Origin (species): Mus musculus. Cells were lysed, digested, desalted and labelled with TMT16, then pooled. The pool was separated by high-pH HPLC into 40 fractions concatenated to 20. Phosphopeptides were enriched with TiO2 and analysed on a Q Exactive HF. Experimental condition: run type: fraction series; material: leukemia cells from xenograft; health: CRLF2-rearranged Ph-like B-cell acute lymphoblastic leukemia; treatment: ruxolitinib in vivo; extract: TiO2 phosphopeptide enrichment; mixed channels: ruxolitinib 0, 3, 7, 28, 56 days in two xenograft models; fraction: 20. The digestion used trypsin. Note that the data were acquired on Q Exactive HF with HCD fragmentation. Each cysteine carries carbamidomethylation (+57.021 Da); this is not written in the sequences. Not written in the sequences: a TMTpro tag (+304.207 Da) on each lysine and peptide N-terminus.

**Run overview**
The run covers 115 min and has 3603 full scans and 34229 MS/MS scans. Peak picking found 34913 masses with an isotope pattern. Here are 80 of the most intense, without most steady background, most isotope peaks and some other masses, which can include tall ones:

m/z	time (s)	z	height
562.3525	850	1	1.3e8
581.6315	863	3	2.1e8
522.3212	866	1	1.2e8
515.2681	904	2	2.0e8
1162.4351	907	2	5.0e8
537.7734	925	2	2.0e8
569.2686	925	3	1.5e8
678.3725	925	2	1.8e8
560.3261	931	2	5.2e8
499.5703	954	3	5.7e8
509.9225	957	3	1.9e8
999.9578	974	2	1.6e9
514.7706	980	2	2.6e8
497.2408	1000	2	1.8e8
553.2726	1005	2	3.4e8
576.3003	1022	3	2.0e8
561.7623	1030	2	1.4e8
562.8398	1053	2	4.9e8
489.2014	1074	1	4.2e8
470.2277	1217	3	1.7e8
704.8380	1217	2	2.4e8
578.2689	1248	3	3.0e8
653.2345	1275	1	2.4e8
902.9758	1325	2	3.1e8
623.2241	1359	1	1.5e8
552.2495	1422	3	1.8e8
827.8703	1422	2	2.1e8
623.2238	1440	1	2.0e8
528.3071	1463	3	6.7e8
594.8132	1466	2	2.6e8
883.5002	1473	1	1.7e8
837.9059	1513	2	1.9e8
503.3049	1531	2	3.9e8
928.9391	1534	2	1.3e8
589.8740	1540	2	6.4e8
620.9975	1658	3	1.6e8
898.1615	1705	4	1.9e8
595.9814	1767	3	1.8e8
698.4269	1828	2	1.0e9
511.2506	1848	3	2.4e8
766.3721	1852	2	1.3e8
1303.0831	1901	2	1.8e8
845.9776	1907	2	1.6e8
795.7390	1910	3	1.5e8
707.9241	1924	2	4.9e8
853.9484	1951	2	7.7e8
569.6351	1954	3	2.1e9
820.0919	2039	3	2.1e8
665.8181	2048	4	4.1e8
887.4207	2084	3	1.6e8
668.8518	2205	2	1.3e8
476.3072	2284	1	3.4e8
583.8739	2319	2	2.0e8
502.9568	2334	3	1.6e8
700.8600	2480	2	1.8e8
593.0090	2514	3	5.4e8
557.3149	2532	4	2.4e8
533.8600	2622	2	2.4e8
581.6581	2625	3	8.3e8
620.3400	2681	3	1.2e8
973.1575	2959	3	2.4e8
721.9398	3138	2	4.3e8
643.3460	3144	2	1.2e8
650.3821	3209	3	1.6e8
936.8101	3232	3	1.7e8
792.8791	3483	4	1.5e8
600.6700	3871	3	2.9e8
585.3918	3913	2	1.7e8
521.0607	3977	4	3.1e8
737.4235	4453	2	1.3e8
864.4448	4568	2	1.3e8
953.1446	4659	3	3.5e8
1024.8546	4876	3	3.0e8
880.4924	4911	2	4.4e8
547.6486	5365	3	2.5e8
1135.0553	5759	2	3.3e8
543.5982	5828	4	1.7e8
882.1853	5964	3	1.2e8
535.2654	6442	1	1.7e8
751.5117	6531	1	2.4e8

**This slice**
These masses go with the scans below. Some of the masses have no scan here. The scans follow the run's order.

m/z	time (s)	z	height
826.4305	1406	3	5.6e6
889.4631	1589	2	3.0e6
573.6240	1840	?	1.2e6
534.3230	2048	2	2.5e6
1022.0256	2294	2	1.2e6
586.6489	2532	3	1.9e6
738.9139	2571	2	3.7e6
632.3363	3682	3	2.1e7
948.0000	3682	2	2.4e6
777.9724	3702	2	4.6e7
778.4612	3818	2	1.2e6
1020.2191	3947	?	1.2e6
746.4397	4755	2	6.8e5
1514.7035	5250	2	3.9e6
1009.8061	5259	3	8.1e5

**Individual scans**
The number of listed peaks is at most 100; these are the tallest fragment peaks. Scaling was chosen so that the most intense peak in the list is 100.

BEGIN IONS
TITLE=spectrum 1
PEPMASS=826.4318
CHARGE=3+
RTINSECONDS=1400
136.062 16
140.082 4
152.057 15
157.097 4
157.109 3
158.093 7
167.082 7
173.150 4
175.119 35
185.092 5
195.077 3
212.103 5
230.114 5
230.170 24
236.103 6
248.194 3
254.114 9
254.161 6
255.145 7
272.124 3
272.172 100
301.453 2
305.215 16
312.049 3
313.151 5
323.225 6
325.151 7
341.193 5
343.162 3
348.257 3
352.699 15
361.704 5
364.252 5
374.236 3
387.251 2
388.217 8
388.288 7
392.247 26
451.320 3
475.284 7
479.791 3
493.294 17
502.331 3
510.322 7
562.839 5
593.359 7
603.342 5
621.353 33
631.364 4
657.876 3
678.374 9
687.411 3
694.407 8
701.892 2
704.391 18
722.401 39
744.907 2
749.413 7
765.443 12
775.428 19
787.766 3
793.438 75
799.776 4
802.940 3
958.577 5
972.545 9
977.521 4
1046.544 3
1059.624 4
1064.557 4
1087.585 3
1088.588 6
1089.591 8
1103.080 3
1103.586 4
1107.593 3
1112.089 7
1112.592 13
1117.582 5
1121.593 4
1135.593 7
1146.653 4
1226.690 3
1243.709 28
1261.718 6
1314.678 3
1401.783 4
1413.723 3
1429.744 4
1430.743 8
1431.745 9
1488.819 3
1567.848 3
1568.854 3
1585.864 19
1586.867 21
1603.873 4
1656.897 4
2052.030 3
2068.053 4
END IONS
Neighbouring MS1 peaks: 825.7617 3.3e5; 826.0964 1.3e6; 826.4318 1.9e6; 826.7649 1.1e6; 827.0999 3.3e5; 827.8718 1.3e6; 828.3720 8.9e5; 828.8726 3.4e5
Proposed peptide: STQTAPSSAPSTGQKS(ph)PR at M+1
Posterior probability: 99%
Competing matches: -
Ions assigned: {"157.10": "int PS-CO", "157.11": "y1-H2O", "158.09": "y1-NH3", "167.08": "int PS-H2O", "175.12": "y1", "185.09": "int PS", "212.10": "int TQ-H2O", "230.11": "int TQ", "254.11": "int PSS-H2O", "254.16": "y2-H2O", "255.15": "y2-NH3", "272.12": "int PSS", "272.17": "y2", "305.22": "tag ion", "341.19": "y3-H3PO4", "343.16": "int APSS", "364.25": "a1", "387.25": "y4-H3PO4++", "392.25": "b1", "475.28": "b2-H2O", "479.79": "y6-H3PO4++", "493.29": "b2", "593.36": "a3", "603.34": "b3-H2O", "621.35": "b3", "657.88": "y10-H3PO4++", "694.41": "a4", "704.39": "b4-H2O", "722.40": "b4", "744.91": "y12-H3PO4++", "765.44": "a5", "775.43": "b5-H2O", "793.44": "b5", "958.58": "y6-H3PO4", "977.52": "b7", "1046.54": "b8-H2O", "1059.62": "y7-H3PO4", "1064.56": "b8", "1107.59": "a9", "1117.58": "b9-H2O", "1135.59": "b9", "1146.65": "y8-H3PO4", "1243.71": "y9-H3PO4", "1401.78": "y11-H3PO4", "1488.82": "y12-H3PO4", "1585.86": "y13-H3PO4", "1586.87": "y13-H3PO4 M+1", "1656.90": "y14-H3PO4"}

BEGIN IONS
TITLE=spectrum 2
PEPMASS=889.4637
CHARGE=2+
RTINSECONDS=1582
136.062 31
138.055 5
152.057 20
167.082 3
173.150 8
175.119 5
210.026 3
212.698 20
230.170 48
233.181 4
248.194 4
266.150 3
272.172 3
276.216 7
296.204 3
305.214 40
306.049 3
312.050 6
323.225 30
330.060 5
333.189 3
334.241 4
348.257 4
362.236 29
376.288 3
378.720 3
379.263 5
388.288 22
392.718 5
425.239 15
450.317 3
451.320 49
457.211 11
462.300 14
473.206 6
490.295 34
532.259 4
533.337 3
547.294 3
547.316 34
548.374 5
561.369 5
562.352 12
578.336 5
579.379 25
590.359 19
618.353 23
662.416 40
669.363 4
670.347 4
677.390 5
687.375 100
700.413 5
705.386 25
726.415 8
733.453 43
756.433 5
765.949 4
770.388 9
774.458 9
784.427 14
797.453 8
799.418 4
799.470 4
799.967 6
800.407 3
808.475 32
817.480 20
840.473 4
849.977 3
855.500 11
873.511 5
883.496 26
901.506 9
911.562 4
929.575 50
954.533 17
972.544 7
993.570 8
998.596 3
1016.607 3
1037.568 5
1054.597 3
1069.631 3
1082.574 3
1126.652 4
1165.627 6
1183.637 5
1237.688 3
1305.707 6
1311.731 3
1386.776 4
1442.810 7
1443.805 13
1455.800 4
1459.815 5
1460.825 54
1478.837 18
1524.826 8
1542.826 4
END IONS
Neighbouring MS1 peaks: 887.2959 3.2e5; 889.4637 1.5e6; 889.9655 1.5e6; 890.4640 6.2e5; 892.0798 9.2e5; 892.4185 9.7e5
Proposed peptide: GQGAS(ph)PVAM(ox)QK
Posterior probability: 99%
Competing matches: -
Ions assigned: {"305.21": "tag ion", "334.24": "a1", "362.24": "b1", "451.32": "y1", "462.30": "a2", "490.30": "b2", "547.32": "b3", "561.37": "y2-H2O", "562.35": "y2-NH3", "579.38": "y2", "590.36": "a4", "618.35": "b4", "662.42": "y3-CH4SO", "687.38": "b5-H3PO4", "726.42": "y3", "733.45": "y4-CH4SO", "784.43": "b6-H3PO4", "797.45": "y4", "840.47": "parent-H3PO4++", "883.50": "b7-H3PO4", "929.58": "y6-CH4SO", "954.53": "b8-H3PO4", "993.57": "y6"}

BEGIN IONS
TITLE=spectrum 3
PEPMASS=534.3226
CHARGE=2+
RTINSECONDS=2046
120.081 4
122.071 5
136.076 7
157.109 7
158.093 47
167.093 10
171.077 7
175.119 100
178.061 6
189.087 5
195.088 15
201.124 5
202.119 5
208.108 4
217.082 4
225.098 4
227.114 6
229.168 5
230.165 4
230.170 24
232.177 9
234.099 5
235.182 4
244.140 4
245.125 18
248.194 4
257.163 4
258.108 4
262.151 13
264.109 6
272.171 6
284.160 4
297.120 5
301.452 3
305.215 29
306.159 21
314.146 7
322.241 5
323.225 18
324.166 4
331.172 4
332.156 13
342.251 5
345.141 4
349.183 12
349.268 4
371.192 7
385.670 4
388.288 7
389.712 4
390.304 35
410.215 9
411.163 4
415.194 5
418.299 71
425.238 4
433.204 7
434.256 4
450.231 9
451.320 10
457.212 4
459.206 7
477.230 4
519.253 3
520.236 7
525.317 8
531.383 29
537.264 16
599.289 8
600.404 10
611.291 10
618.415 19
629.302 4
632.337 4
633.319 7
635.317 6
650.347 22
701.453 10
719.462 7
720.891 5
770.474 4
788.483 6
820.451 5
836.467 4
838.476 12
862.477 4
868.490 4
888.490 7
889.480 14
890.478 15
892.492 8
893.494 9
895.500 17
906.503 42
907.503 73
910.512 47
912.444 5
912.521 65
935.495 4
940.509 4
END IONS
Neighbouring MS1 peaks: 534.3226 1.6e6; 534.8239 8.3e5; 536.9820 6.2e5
Proposed peptide: IISTSSR
Posterior probability: 35%
Competing matches: LLSTSSR (30%); LISTSSR (30%)
I/L variants: identical fragment masses.
Ions assigned under the best match: {"157.11": "y1-H2O", "158.09": "y1-NH3", "175.12": "y1", "244.14": "y2-H2O", "245.13": "y2-NH3", "262.15": "y2", "305.22": "tag ion", "331.17": "y3-H2O", "332.16": "y3-NH3", "349.18": "y3", "390.30": "a1", "418.30": "b1", "433.20": "y4-NH3", "450.23": "y4", "519.25": "y5-H2O", "520.24": "y5-NH3", "525.32": "parent-H2O++", "531.38": "b2", "537.26": "y5", "600.40": "b3-H2O", "618.42": "b3", "632.34": "y6-H2O", "633.32": "y6-NH3", "650.35": "y6", "701.45": "b4-H2O", "719.46": "b4", "788.48": "b5-H2O"}

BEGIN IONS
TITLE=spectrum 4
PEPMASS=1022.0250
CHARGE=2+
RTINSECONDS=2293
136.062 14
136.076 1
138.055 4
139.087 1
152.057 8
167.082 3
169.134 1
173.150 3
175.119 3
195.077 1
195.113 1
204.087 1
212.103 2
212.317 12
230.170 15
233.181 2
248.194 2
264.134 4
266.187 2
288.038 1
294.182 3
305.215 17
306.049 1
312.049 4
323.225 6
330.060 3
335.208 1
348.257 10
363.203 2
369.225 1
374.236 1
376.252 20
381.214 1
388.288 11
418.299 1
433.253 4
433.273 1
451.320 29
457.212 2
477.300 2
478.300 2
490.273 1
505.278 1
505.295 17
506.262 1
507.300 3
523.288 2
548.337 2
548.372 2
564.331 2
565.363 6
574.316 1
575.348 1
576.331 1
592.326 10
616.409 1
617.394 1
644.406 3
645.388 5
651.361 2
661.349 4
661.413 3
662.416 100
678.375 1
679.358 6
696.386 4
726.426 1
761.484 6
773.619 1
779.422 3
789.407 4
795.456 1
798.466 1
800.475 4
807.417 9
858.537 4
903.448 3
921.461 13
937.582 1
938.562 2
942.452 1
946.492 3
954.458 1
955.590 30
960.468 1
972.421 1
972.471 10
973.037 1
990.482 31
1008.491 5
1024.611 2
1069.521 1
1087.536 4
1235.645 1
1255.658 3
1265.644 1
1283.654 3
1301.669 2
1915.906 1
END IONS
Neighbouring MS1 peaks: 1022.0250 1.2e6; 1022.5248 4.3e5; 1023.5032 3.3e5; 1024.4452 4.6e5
Proposed peptide: AESSQNS(ph)PPVPNK
Posterior probability: 99%
Competing matches: -
Ions assigned: {"195.11": "int PP", "212.10": "int PN", "294.18": "int PPV", "305.22": "tag ion", "348.26": "a1", "376.25": "b1", "451.32": "y1", "477.30": "a2", "478.30": "y6++", "505.28": "int PPVPN", "505.30": "b2", "548.34": "y2-NH3", "564.33": "a3", "565.36": "y2", "574.32": "b3-H2O", "592.33": "b3", "644.41": "y3-H2O", "645.39": "y3-NH3", "651.36": "a4", "661.35": "b4-H2O", "662.42": "y3", "679.36": "b4", "761.48": "y4", "779.42": "a5", "789.41": "b5-H2O", "807.42": "b5", "858.54": "y5", "903.45": "b6-H2O", "921.46": "b6", "938.56": "y6-NH3", "955.59": "y6", "973.04": "parent-H3PO4++", "990.48": "b7-H3PO4", "1024.61": "y7-H3PO4", "1087.54": "b8-H3PO4", "1283.65": "b10-H3PO4"}

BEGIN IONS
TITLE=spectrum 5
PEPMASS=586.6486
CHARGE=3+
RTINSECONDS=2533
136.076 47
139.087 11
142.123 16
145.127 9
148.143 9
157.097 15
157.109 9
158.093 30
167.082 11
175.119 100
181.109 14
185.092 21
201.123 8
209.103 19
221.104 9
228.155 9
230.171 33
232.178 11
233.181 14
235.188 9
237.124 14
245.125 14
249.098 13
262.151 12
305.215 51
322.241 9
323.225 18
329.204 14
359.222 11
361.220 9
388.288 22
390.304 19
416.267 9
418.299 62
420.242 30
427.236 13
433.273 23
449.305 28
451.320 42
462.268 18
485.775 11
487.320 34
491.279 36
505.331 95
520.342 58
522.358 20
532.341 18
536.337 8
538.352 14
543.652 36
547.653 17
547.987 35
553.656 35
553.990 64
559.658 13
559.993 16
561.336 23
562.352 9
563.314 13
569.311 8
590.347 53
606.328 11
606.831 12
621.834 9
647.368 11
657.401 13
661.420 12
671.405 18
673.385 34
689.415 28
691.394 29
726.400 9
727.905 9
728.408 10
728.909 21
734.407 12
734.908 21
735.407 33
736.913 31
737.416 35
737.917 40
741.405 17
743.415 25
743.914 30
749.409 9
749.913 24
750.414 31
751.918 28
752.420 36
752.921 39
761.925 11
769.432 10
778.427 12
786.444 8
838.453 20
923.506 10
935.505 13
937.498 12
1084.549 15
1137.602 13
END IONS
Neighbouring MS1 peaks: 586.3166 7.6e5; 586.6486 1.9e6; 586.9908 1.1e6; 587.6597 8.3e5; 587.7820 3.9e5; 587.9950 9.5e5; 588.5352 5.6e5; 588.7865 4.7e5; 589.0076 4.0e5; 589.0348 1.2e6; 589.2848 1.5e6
Proposed peptide: LSPSPSS(ph)RVTVSR at M+1
Posterior probability: 55%
Competing matches: LSPSPS(ph)SRVTVSR at M+1 (45%)
Same sequence; the site is what is uncertain.
Ions assigned under the best match: {"157.11": "y1-H2O", "158.09": "y1-NH3", "175.12": "y1", "245.13": "y2-NH3", "262.15": "y2", "305.22": "tag ion", "359.22": "y6++", "361.22": "y3", "390.30": "a1", "418.30": "b1", "462.27": "y4", "485.78": "y9-H3PO4++", "487.32": "b2-H2O", "505.33": "b2", "553.66": "parent-H3PO4+++", "553.99": "parent-H3PO4+++ M+1", "561.34": "y5", "661.42": "a4", "671.41": "b4-H2O", "689.42": "b4"}

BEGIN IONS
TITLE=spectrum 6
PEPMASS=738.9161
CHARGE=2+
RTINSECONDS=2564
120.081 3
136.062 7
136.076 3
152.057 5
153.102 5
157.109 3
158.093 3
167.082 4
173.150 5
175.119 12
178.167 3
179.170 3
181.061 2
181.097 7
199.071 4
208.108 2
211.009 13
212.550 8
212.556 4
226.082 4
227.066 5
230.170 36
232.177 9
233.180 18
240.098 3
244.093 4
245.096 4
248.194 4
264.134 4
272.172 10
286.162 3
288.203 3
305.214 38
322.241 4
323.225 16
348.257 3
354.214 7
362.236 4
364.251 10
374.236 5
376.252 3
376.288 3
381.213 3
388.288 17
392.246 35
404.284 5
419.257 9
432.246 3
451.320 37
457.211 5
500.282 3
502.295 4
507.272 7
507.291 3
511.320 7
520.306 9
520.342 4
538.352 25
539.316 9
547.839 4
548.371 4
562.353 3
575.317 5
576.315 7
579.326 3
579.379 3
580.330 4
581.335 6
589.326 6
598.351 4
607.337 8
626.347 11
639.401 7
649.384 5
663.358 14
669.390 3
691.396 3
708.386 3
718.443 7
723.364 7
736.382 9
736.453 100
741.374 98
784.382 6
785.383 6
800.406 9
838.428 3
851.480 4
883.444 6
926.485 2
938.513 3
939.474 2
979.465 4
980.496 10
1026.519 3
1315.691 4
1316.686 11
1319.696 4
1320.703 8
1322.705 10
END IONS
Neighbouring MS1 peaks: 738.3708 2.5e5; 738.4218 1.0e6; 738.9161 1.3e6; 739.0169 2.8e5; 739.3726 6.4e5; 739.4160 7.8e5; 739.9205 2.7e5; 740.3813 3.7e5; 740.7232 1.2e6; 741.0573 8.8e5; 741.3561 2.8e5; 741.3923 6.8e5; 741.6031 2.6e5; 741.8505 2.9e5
Proposed peptide: SFSDPTSK
Posterior probability: 99%
Competing matches: -
Ions assigned: {"120.08": "imm F", "305.21": "tag ion", "364.25": "a1", "392.25": "b1", "451.32": "y1", "511.32": "a2", "520.34": "y2-H2O", "538.35": "y2", "539.32": "b2", "598.35": "a3", "626.35": "b3", "639.40": "y3", "718.44": "y4-H2O", "723.36": "b4-H2O", "736.45": "y4", "741.37": "b4", "838.43": "b5", "851.48": "y5", "938.51": "y6", "939.47": "b6"}

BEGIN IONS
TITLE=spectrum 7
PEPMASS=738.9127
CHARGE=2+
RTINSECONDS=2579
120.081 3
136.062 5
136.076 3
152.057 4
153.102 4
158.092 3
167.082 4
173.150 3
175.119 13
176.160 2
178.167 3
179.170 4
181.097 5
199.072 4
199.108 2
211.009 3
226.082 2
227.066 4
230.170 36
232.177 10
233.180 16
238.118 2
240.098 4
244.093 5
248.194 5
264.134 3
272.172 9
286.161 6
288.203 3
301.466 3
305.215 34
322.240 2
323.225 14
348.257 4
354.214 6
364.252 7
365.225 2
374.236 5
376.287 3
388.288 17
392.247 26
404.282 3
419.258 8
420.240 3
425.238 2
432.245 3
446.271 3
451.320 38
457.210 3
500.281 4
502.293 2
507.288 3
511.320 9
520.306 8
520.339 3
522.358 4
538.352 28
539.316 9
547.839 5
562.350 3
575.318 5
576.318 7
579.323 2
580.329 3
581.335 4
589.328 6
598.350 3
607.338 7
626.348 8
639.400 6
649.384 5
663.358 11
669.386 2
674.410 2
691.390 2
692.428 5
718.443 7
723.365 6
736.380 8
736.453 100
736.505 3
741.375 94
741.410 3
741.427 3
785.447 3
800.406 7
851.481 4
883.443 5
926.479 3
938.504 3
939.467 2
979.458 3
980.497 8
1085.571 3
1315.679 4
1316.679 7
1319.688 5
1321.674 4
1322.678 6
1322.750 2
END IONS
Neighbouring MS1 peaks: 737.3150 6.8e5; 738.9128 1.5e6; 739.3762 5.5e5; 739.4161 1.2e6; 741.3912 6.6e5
Same precursor as scan 6 and at about the same time. Shared peaks include that scan's b4, b6, y1, y2, y3, y4, y5 and y6.
Proposed peptide: SFSDPTSK
Posterior probability: 99%
Competing matches: -
Ions assigned: {"120.08": "imm F", "181.10": "int PT-H2O", "199.11": "int PT", "305.22": "tag ion", "364.25": "a1", "392.25": "b1", "451.32": "y1", "511.32": "a2", "520.34": "y2-H2O", "538.35": "y2", "539.32": "b2", "598.35": "a3", "626.35": "b3", "639.40": "y3", "718.44": "y4-H2O", "723.37": "b4-H2O", "736.45": "y4", "741.38": "b4", "851.48": "y5", "938.50": "y6", "939.47": "b6", "1085.57": "y7"}

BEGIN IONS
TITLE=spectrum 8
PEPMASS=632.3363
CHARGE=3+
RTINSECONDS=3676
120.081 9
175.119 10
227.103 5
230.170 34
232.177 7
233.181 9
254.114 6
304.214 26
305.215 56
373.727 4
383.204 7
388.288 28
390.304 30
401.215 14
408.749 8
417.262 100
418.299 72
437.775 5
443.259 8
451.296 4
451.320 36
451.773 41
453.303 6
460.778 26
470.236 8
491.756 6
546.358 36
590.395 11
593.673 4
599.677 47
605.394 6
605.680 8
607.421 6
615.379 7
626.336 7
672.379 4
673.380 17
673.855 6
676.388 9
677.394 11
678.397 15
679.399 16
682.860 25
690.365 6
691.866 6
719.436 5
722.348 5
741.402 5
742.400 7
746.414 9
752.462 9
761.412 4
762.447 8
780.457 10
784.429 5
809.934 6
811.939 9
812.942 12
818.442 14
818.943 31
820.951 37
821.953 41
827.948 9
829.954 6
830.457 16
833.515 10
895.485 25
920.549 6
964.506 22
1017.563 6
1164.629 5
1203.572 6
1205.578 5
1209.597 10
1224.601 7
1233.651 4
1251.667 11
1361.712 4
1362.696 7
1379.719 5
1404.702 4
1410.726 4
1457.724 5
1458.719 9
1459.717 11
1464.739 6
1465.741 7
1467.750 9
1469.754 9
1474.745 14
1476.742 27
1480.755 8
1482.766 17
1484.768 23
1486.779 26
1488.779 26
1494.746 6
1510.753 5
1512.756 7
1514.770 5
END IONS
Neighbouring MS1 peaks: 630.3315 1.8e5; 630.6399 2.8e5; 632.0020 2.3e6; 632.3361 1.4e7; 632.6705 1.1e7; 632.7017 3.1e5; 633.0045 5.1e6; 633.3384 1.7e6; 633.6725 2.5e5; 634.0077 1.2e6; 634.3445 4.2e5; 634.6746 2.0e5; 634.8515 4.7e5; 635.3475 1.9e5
Proposed peptide: LQSFDS(ph)PERK
Posterior probability: 98%
Competing matches: -
Ions assigned: {"120.08": "imm F", "227.10": "int PE", "304.21": "y2++", "305.22": "tag ion", "383.20": "int PER", "390.30": "a1", "408.75": "y4-NH3++", "417.26": "y4++", "418.30": "b1", "451.32": "y1", "451.77": "y5-H3PO4++", "491.76": "y5-H2O++", "546.36": "b2", "590.40": "y2-NH3", "599.68": "parent-H3PO4+++", "605.39": "a3", "607.42": "y2", "615.38": "b3-H2O", "626.34": "parent-H2O+++", "673.86": "b9-H3PO4++", "690.37": "y9-H3PO4++", "719.44": "y3-NH3", "752.46": "a4", "762.45": "b4-H2O", "780.46": "b4", "833.52": "y4", "895.49": "b5", "964.51": "b6-H3PO4", "1017.56": "y6-H3PO4", "1164.63": "y7-H3PO4", "1251.67": "y8-H3PO4", "1379.72": "y9-H3PO4"}

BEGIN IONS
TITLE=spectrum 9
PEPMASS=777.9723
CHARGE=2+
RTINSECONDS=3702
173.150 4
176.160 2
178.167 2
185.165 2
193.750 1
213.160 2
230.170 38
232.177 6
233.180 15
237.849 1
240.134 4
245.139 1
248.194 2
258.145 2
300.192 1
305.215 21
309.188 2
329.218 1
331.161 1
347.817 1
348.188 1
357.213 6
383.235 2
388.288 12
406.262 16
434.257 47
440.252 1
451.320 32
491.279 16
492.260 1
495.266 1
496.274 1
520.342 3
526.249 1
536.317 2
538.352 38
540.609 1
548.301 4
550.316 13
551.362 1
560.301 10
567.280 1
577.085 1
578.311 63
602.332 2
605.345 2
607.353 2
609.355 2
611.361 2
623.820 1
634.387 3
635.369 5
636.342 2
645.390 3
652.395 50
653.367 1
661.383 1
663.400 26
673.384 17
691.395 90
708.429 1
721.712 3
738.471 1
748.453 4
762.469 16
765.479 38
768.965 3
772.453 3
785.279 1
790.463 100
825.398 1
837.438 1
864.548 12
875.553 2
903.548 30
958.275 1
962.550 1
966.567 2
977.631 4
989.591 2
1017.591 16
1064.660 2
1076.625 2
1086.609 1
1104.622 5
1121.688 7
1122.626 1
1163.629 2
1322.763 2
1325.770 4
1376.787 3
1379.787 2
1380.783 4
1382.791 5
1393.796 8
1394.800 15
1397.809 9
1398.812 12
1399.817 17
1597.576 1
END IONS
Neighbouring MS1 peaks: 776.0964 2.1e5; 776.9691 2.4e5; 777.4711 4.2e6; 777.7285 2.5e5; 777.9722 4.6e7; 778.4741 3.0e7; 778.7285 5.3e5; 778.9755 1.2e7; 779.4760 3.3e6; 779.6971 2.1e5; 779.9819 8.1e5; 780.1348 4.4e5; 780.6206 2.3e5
Proposed peptide: EGSLVINSK
Posterior probability: 99%
Competing matches: -
Ions assigned: {"185.17": "int LV-CO", "213.16": "int LV", "240.13": "int GSL-H2O", "258.15": "int GSL", "300.19": "int SLV", "305.22": "tag ion", "357.21": "int GSLV", "406.26": "a1", "434.26": "b1", "451.32": "y1", "491.28": "b2", "520.34": "y2-H2O", "538.35": "y2", "550.32": "a3", "560.30": "b3-H2O", "578.31": "b3", "634.39": "y3-H2O", "635.37": "y3-NH3", "652.40": "y3", "663.40": "a4", "673.38": "b4-H2O", "691.40": "b4", "748.45": "y4-NH3", "762.47": "a5", "765.48": "y4", "768.97": "parent-H2O++", "772.45": "b5-H2O", "790.46": "b5", "864.55": "y5", "875.55": "a6", "903.55": "b6", "977.63": "y6", "989.59": "a7", "1017.59": "b7", "1064.66": "y7", "1076.63": "a8", "1086.61": "b8-H2O", "1104.62": "b8", "1121.69": "y8"}

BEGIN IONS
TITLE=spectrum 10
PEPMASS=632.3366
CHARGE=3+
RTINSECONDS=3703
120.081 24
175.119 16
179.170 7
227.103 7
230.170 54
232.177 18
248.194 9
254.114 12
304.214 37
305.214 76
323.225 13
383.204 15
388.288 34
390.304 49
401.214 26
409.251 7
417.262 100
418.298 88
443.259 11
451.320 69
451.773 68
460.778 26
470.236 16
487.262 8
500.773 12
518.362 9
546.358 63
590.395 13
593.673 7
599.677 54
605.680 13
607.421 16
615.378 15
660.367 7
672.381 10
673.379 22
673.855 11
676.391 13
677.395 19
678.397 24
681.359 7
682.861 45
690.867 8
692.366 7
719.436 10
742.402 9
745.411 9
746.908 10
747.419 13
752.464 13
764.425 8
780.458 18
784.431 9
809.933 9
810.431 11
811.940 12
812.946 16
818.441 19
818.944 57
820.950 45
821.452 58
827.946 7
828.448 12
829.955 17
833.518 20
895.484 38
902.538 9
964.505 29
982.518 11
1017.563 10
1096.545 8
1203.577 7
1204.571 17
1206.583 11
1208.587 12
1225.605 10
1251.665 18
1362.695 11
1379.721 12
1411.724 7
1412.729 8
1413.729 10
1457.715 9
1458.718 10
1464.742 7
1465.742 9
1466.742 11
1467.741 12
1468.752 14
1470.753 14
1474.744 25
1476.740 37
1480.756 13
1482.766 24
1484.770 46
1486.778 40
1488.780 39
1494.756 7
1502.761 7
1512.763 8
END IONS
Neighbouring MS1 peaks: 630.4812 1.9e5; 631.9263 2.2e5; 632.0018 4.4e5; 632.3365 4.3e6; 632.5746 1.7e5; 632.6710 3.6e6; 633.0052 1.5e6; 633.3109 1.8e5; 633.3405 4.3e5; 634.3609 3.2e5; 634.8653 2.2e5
Same precursor as scan 8 and at about the same time. Recurring here: scan 8's b2, b4, b5, y1, y2, y2++, y4 and y4++.
Proposed peptide: LQSFDS(ph)PERK
Posterior probability: 99%
Competing matches: -
Ions assigned: {"120.08": "imm F", "304.21": "y2++", "305.21": "tag ion", "383.20": "int PER", "390.30": "a1", "417.26": "y4++", "418.30": "b1", "451.32": "y1", "451.77": "y5-H3PO4++", "518.36": "a2", "546.36": "b2", "590.40": "y2-NH3", "599.68": "parent-H3PO4+++", "607.42": "y2", "615.38": "b3-H2O", "673.86": "b9-H3PO4++", "719.44": "y3-NH3", "752.46": "a4", "780.46": "b4", "833.52": "y4", "895.48": "b5", "902.54": "y5-H3PO4", "964.51": "b6-H3PO4", "1017.56": "y6-H3PO4", "1251.67": "y8-H3PO4", "1379.72": "y9-H3PO4"}

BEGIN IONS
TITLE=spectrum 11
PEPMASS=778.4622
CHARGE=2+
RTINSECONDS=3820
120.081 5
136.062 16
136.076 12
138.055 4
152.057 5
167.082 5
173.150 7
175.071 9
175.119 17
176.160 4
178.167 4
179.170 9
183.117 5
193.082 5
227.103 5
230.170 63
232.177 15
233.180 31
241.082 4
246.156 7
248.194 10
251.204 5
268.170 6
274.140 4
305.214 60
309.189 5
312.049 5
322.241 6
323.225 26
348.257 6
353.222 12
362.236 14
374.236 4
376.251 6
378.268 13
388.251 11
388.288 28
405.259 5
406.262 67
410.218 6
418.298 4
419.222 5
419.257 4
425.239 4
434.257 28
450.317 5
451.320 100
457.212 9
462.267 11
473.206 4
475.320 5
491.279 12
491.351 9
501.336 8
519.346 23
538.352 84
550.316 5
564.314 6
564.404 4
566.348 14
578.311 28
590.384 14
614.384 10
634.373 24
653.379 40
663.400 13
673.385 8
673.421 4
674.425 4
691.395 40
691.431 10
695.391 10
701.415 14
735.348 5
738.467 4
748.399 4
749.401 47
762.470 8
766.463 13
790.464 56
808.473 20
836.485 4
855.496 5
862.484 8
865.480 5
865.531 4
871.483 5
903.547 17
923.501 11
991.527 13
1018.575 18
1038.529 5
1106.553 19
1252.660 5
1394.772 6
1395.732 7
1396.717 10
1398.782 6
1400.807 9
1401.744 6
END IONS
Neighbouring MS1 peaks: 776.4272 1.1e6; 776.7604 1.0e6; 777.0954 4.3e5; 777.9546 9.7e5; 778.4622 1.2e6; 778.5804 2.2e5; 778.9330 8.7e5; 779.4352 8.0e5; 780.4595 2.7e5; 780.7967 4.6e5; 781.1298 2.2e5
Relative to scan 9, the neutral mass is about 0.98 Da heavier. Shared peaks include scan 9's b1, b2, b3, b4, b5, b6, y1 and y2. Shifted by that mass: that scan's b7 to 1018.58, y3 to 653.38, y4 to 766.46, y5 to 865.53.
Proposed peptide: EGSLVIN(deam)SK
Posterior probability: 99%
Competing matches: -
Ions assigned: {"305.21": "tag ion", "406.26": "a1", "434.26": "b1", "451.32": "y1", "491.28": "b2", "538.35": "y2", "550.32": "a3", "578.31": "b3", "653.38": "y3", "663.40": "a4", "673.39": "b4-H2O", "691.40": "b4", "762.47": "a5", "766.46": "y4", "790.46": "b5", "865.53": "y5", "903.55": "b6", "1018.58": "b7"}

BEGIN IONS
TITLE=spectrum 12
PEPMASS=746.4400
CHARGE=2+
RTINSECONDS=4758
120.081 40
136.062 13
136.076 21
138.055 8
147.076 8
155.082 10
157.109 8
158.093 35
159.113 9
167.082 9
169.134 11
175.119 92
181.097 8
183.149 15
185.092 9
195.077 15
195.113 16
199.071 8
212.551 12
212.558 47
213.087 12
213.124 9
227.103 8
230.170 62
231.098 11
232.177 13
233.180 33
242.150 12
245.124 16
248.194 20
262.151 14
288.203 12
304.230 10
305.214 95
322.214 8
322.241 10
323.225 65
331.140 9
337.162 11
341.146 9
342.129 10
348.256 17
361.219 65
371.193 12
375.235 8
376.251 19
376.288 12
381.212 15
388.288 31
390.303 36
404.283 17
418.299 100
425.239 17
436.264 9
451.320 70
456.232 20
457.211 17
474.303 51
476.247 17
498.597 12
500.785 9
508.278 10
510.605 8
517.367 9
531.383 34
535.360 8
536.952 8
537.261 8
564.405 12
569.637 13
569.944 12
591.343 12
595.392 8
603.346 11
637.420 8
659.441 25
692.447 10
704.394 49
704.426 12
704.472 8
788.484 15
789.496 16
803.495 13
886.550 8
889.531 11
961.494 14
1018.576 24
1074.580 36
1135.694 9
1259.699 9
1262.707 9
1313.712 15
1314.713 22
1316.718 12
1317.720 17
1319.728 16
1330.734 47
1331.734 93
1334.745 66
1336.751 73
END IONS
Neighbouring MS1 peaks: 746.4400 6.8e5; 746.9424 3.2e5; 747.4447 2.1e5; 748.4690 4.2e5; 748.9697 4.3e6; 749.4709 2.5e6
Proposed peptide: LIQETEVISR
Posterior probability: 99%
Competing matches: -
Ions assigned: {"157.11": "y1-H2O", "158.09": "y1-NH3", "175.12": "y1", "245.12": "y2-NH3", "262.15": "y2", "305.21": "tag ion", "371.19": "int IQE", "375.24": "y3", "390.30": "a1", "418.30": "b1", "474.30": "y4", "531.38": "b2", "603.35": "y5", "659.44": "b3", "704.39": "y6", "788.48": "b4", "889.53": "b5", "961.49": "y8", "1018.58": "b6", "1074.58": "y9"}

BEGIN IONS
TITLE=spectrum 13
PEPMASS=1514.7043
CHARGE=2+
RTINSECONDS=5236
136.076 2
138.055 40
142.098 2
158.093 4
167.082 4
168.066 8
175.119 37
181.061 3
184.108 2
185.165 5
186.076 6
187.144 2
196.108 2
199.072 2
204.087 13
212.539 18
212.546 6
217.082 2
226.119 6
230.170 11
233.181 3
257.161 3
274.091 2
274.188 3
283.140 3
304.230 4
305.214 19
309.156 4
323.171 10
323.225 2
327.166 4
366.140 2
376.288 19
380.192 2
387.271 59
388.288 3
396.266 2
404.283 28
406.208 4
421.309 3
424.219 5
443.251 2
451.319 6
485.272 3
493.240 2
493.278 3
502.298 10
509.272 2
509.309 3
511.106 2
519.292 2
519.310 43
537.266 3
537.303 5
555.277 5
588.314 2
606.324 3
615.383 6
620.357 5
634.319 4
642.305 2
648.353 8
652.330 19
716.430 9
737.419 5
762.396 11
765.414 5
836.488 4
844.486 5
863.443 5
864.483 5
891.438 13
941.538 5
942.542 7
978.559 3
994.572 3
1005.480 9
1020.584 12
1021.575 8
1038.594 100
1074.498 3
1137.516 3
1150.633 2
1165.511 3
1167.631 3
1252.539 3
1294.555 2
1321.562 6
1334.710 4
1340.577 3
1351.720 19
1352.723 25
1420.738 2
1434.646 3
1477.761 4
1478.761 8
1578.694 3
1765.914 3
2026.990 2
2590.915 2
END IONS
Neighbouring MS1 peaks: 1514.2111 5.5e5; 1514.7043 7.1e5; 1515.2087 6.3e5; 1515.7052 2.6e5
Proposed peptide: VDENENCSSLGS(ph)PSEPPQTLDLVR at M+1
Posterior probability: 80%
Competing matches: VDENENCSS(ph)LGSPSEPPQTLDLVR at M+1 (15%)
Same sequence; the site is what is uncertain.
Ions assigned under the best match: {"158.09": "y1-NH3", "175.12": "y1", "199.07": "int SE-H2O", "217.08": "int SE", "226.12": "int PQ", "257.16": "y2-NH3", "274.19": "y2", "305.21": "tag ion", "309.16": "int PQT-H2O", "323.17": "int PPQ", "327.17": "int PQT", "376.29": "a1", "387.27": "y3", "404.28": "b1", "424.22": "int PPQT", "443.25": "int TLDL", "485.27": "y4-NH3", "502.30": "y4", "519.31": "b2", "537.30": "int PPQTL", "555.28": "int PQTLD", "615.38": "y5", "620.36": "a3", "648.35": "b3", "652.33": "int PPQTLD", "716.43": "y6", "762.40": "b4", "844.49": "y7", "863.44": "a5", "891.44": "b5", "941.54": "y8", "942.54": "y8 M+1", "1005.48": "b6", "1020.58": "y9-H2O", "1021.58": "y9-NH3", "1038.59": "y9", "1137.52": "a7", "1165.51": "b7", "1167.63": "y10", "1252.54": "b8", "1321.56": "b9-H2O", "1351.72": "y12", "1352.72": "y12 M+1", "1420.74": "y13-H3PO4", "1434.65": "b10-H2O", "1477.76": "y14-H3PO4", "1478.76": "y14-H3PO4 M+1", "1578.69": "b12-H3PO4"}

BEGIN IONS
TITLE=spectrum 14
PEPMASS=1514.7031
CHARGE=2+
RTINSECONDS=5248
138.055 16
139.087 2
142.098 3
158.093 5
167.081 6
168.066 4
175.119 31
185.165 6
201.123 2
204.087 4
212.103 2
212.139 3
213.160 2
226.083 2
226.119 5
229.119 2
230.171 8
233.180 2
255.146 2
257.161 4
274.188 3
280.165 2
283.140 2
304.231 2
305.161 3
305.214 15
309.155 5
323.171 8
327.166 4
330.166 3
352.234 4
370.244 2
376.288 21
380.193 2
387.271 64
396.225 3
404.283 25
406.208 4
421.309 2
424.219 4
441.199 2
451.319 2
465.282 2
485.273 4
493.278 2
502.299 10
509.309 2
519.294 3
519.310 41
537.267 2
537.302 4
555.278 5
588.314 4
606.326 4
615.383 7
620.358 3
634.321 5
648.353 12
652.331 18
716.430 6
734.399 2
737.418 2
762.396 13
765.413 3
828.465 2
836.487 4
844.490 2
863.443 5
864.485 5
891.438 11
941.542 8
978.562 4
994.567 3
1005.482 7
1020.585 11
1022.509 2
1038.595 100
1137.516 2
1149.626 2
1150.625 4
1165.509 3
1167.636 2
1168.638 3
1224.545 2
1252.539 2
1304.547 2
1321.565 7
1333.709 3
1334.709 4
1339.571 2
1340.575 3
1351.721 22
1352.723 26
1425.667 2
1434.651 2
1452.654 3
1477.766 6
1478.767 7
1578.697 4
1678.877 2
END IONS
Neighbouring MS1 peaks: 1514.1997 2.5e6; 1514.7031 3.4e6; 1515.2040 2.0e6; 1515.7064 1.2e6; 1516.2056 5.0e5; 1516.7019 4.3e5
Proposed peptide: VDENENCSSLGS(ph)PSEPPQTLDLVR at M+1
Posterior probability: 99%
Competing matches: -
Ions assigned: {"158.09": "y1-NH3", "175.12": "y1", "185.17": "int LV-CO", "201.12": "int SL", "213.16": "int LV", "226.12": "int PQ", "229.12": "int LD", "257.16": "y2-NH3", "274.19": "y2", "305.21": "tag ion", "309.16": "int PQT-H2O", "323.17": "int PPQ", "327.17": "int PQT", "330.17": "int TLD", "370.24": "y3-NH3", "376.29": "a1", "387.27": "y3", "404.28": "b1", "424.22": "int PPQT", "485.27": "y4-NH3", "502.30": "y4", "519.31": "b2", "537.30": "int PPQTL", "555.28": "int PQTLD", "615.38": "y5", "620.36": "a3", "648.35": "b3", "652.33": "int PPQTLD", "716.43": "y6", "734.40": "a4", "762.40": "b4", "844.49": "y7", "863.44": "a5", "891.44": "b5", "941.54": "y8", "1005.48": "b6", "1020.59": "y9-H2O", "1038.60": "y9", "1137.52": "a7", "1149.63": "y10-H2O", "1150.63": "y10-H2O M+1", "1165.51": "b7", "1167.64": "y10", "1168.64": "y10 M+1", "1224.55": "a8", "1252.54": "b8", "1321.57": "b9-H2O", "1333.71": "y12-H2O", "1334.71": "y12-H2O M+1", "1339.57": "b9", "1340.58": "b9 M+1", "1351.72": "y12", "1352.72": "y12 M+1", "1434.65": "b10-H2O", "1452.65": "b10", "1477.77": "y14-H3PO4", "1478.77": "y14-H3PO4 M+1", "1578.70": "b12-H3PO4"}

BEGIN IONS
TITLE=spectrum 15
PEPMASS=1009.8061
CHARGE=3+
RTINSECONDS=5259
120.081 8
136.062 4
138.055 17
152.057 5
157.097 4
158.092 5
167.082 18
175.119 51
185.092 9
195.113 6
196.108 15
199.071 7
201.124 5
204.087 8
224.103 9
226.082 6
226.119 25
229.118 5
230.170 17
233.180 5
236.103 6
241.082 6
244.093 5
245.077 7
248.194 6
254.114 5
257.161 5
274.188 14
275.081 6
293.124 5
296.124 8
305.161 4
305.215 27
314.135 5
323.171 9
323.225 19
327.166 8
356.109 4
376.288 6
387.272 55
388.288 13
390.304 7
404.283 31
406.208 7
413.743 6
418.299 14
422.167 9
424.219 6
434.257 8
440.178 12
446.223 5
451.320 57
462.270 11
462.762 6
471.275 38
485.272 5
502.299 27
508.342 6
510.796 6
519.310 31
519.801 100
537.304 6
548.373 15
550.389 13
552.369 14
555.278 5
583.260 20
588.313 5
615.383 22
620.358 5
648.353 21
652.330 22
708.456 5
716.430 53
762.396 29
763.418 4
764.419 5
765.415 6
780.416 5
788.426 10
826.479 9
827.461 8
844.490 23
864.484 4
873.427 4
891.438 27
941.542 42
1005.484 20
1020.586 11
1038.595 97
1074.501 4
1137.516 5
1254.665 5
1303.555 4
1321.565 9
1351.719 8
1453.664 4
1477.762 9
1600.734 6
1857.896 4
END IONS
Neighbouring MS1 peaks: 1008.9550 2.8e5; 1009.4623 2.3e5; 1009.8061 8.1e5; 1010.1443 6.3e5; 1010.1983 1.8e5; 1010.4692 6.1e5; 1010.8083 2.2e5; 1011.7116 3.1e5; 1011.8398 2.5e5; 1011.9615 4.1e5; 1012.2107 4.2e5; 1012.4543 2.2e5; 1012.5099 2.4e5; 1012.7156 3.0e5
Proposed peptide: VDENENCSSLGS(ph)PSEPPQTLDLVR
Posterior probability: 75%
Competing matches: VDENENCS(ph)SLGSPSEPPQTLDLVR (10%); VDENENCSS(ph)LGSPSEPPQTLDLVR (10%)
Same sequence; the site is what is uncertain.
Ions assigned under the best match: {"157.10": "int PS-CO", "158.09": "y1-NH3", "167.08": "int PS-H2O", "175.12": "y1", "185.09": "int PS", "195.11": "int PP", "201.12": "int SL", "226.08": "int EN-H2O", "226.12": "int PQ", "229.12": "int LD", "244.09": "int EN", "245.08": "int DE", "257.16": "y2-NH3", "274.19": "y2", "275.08": "int NC", "296.12": "int PSE-H2O", "305.22": "tag ion", "314.14": "int PSE", "323.17": "int PPQ", "327.17": "int PQT", "376.29": "a1", "387.27": "y3", "404.28": "b1", "413.74": "y7-H2O++", "424.22": "int PPQT", "462.27": "y8-H2O++", "462.76": "y8-NH3++", "471.28": "y8++", "485.27": "y4-NH3", "502.30": "y4", "510.80": "y9-H2O++", "519.31": "b2", "519.80": "y9++", "537.30": "int PPQTL", "555.28": "int PQTLD", "615.38": "y5", "620.36": "a3", "648.35": "b3", "652.33": "int PPQTLD", "716.43": "y6", "762.40": "b4", "826.48": "y7-H2O", "827.46": "y7-NH3", "844.49": "y7", "873.43": "b5-H2O", "891.44": "b5", "941.54": "y8", "1005.48": "b6", "1020.59": "y9-H2O", "1038.60": "y9", "1254.67": "y11", "1303.56": "y23-H2O++", "1321.57": "b9-H2O", "1351.72": "y12", "1477.76": "y14-H3PO4"}

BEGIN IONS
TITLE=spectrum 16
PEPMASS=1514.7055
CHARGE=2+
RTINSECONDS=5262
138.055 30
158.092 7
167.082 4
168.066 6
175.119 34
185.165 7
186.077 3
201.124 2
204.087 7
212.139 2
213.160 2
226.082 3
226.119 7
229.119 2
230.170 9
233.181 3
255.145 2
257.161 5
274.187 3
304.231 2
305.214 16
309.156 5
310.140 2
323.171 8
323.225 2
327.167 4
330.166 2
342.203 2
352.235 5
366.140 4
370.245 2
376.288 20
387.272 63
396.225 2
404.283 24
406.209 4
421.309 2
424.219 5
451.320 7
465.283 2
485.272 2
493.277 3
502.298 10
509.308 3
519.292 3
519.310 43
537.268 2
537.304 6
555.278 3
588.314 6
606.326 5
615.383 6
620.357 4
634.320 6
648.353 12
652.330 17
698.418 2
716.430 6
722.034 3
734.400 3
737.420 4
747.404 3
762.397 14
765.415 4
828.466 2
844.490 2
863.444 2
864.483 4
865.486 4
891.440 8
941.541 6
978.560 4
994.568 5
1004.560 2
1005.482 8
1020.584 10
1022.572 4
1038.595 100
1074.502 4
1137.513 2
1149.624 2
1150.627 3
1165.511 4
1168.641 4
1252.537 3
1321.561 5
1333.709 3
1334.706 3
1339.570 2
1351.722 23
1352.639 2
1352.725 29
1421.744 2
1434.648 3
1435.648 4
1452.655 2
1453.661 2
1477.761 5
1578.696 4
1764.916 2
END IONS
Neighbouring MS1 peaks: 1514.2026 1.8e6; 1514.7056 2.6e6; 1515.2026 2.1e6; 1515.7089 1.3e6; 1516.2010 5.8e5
Proposed peptide: VDENENCSSLGS(ph)PSEPPQTLDLVR at M+1
Posterior probability: 99%
Competing matches: -
Ions assigned: {"158.09": "y1-NH3", "175.12": "y1", "185.17": "int LV-CO", "201.12": "int SL", "213.16": "int LV", "226.12": "int PQ", "229.12": "int LD", "257.16": "y2-NH3", "274.19": "y2", "305.21": "tag ion", "309.16": "int PQT-H2O", "323.17": "int PPQ", "327.17": "int PQT", "330.17": "int TLD", "342.20": "int LDL", "370.25": "y3-NH3", "376.29": "a1", "387.27": "y3", "404.28": "b1", "424.22": "int PPQT", "485.27": "y4-NH3", "502.30": "y4", "519.31": "b2", "537.30": "int PPQTL", "555.28": "int PQTLD", "615.38": "y5", "620.36": "a3", "648.35": "b3", "652.33": "int PPQTLD", "698.42": "y6-H2O", "716.43": "y6", "734.40": "a4", "762.40": "b4", "844.49": "y7", "863.44": "a5", "891.44": "b5", "941.54": "y8", "1005.48": "b6", "1020.58": "y9-H2O", "1038.60": "y9", "1137.51": "a7", "1149.62": "y10-H2O", "1150.63": "y10-H2O M+1", "1165.51": "b7", "1252.54": "b8", "1321.56": "b9-H2O", "1333.71": "y12-H2O", "1334.71": "y12-NH3", "1339.57": "b9", "1351.72": "y12", "1352.73": "y12 M+1", "1434.65": "b10-H2O", "1435.65": "b10-H2O M+1", "1452.66": "b10", "1453.66": "b10 M+1", "1477.76": "y14-H3PO4", "1578.70": "b12-H3PO4", "1764.92": "y17-H3PO4"}

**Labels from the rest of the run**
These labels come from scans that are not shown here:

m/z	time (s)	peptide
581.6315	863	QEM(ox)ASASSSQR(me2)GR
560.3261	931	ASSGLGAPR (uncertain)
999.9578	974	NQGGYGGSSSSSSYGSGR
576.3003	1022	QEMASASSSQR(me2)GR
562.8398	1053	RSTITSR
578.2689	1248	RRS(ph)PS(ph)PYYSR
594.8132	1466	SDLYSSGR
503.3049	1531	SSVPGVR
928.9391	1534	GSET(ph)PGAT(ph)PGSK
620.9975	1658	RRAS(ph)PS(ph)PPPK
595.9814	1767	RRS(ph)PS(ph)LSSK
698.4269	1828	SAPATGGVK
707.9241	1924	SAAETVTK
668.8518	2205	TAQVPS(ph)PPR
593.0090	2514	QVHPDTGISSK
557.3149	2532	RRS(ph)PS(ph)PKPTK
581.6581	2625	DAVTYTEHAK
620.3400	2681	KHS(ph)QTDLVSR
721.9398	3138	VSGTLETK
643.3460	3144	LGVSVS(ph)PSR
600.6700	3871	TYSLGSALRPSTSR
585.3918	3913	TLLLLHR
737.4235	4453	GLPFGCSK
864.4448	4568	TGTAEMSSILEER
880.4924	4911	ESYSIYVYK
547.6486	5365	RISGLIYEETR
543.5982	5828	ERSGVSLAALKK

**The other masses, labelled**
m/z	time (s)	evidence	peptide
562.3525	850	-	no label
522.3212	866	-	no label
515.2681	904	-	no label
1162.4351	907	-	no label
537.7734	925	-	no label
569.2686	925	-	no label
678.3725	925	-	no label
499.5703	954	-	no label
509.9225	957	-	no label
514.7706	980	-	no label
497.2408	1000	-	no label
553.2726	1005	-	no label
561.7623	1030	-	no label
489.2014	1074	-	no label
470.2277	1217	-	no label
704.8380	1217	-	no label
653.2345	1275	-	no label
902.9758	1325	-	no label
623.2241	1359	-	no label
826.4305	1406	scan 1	STQTAPSSAPSTGQKS(ph)PR at M+1
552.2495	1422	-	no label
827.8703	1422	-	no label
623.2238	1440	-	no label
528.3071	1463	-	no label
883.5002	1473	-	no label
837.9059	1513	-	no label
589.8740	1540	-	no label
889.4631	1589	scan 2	GQGAS(ph)PVAM(ox)QK
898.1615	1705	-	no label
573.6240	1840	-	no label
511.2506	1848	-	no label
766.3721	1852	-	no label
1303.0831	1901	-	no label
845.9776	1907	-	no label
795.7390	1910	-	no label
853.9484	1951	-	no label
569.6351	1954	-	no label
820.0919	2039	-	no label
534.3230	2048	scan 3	IISTSSR (I or L uncertain)
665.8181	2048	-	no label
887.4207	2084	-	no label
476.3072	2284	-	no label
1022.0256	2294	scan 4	AESSQNS(ph)PPVPNK
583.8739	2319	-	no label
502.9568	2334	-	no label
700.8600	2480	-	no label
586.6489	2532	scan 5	LSPSPSS(ph)RVTVSR at M+1 (site uncertain)
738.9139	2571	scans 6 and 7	SFSDPTSK
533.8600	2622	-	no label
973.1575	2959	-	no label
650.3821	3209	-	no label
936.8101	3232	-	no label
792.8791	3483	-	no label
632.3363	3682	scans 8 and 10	LQSFDS(ph)PERK
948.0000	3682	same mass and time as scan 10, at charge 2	LQSFDS(ph)PERK
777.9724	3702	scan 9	EGSLVINSK
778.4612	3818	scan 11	EGSLVIN(deam)SK
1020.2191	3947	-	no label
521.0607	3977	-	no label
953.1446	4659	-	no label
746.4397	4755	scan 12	LIQETEVISR
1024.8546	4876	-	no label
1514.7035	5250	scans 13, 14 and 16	VDENENCSSLGS(ph)PSEPPQTLDLVR at M+1
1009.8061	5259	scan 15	VDENENCSSLGS(ph)PSEPPQTLDLVR (site uncertain)
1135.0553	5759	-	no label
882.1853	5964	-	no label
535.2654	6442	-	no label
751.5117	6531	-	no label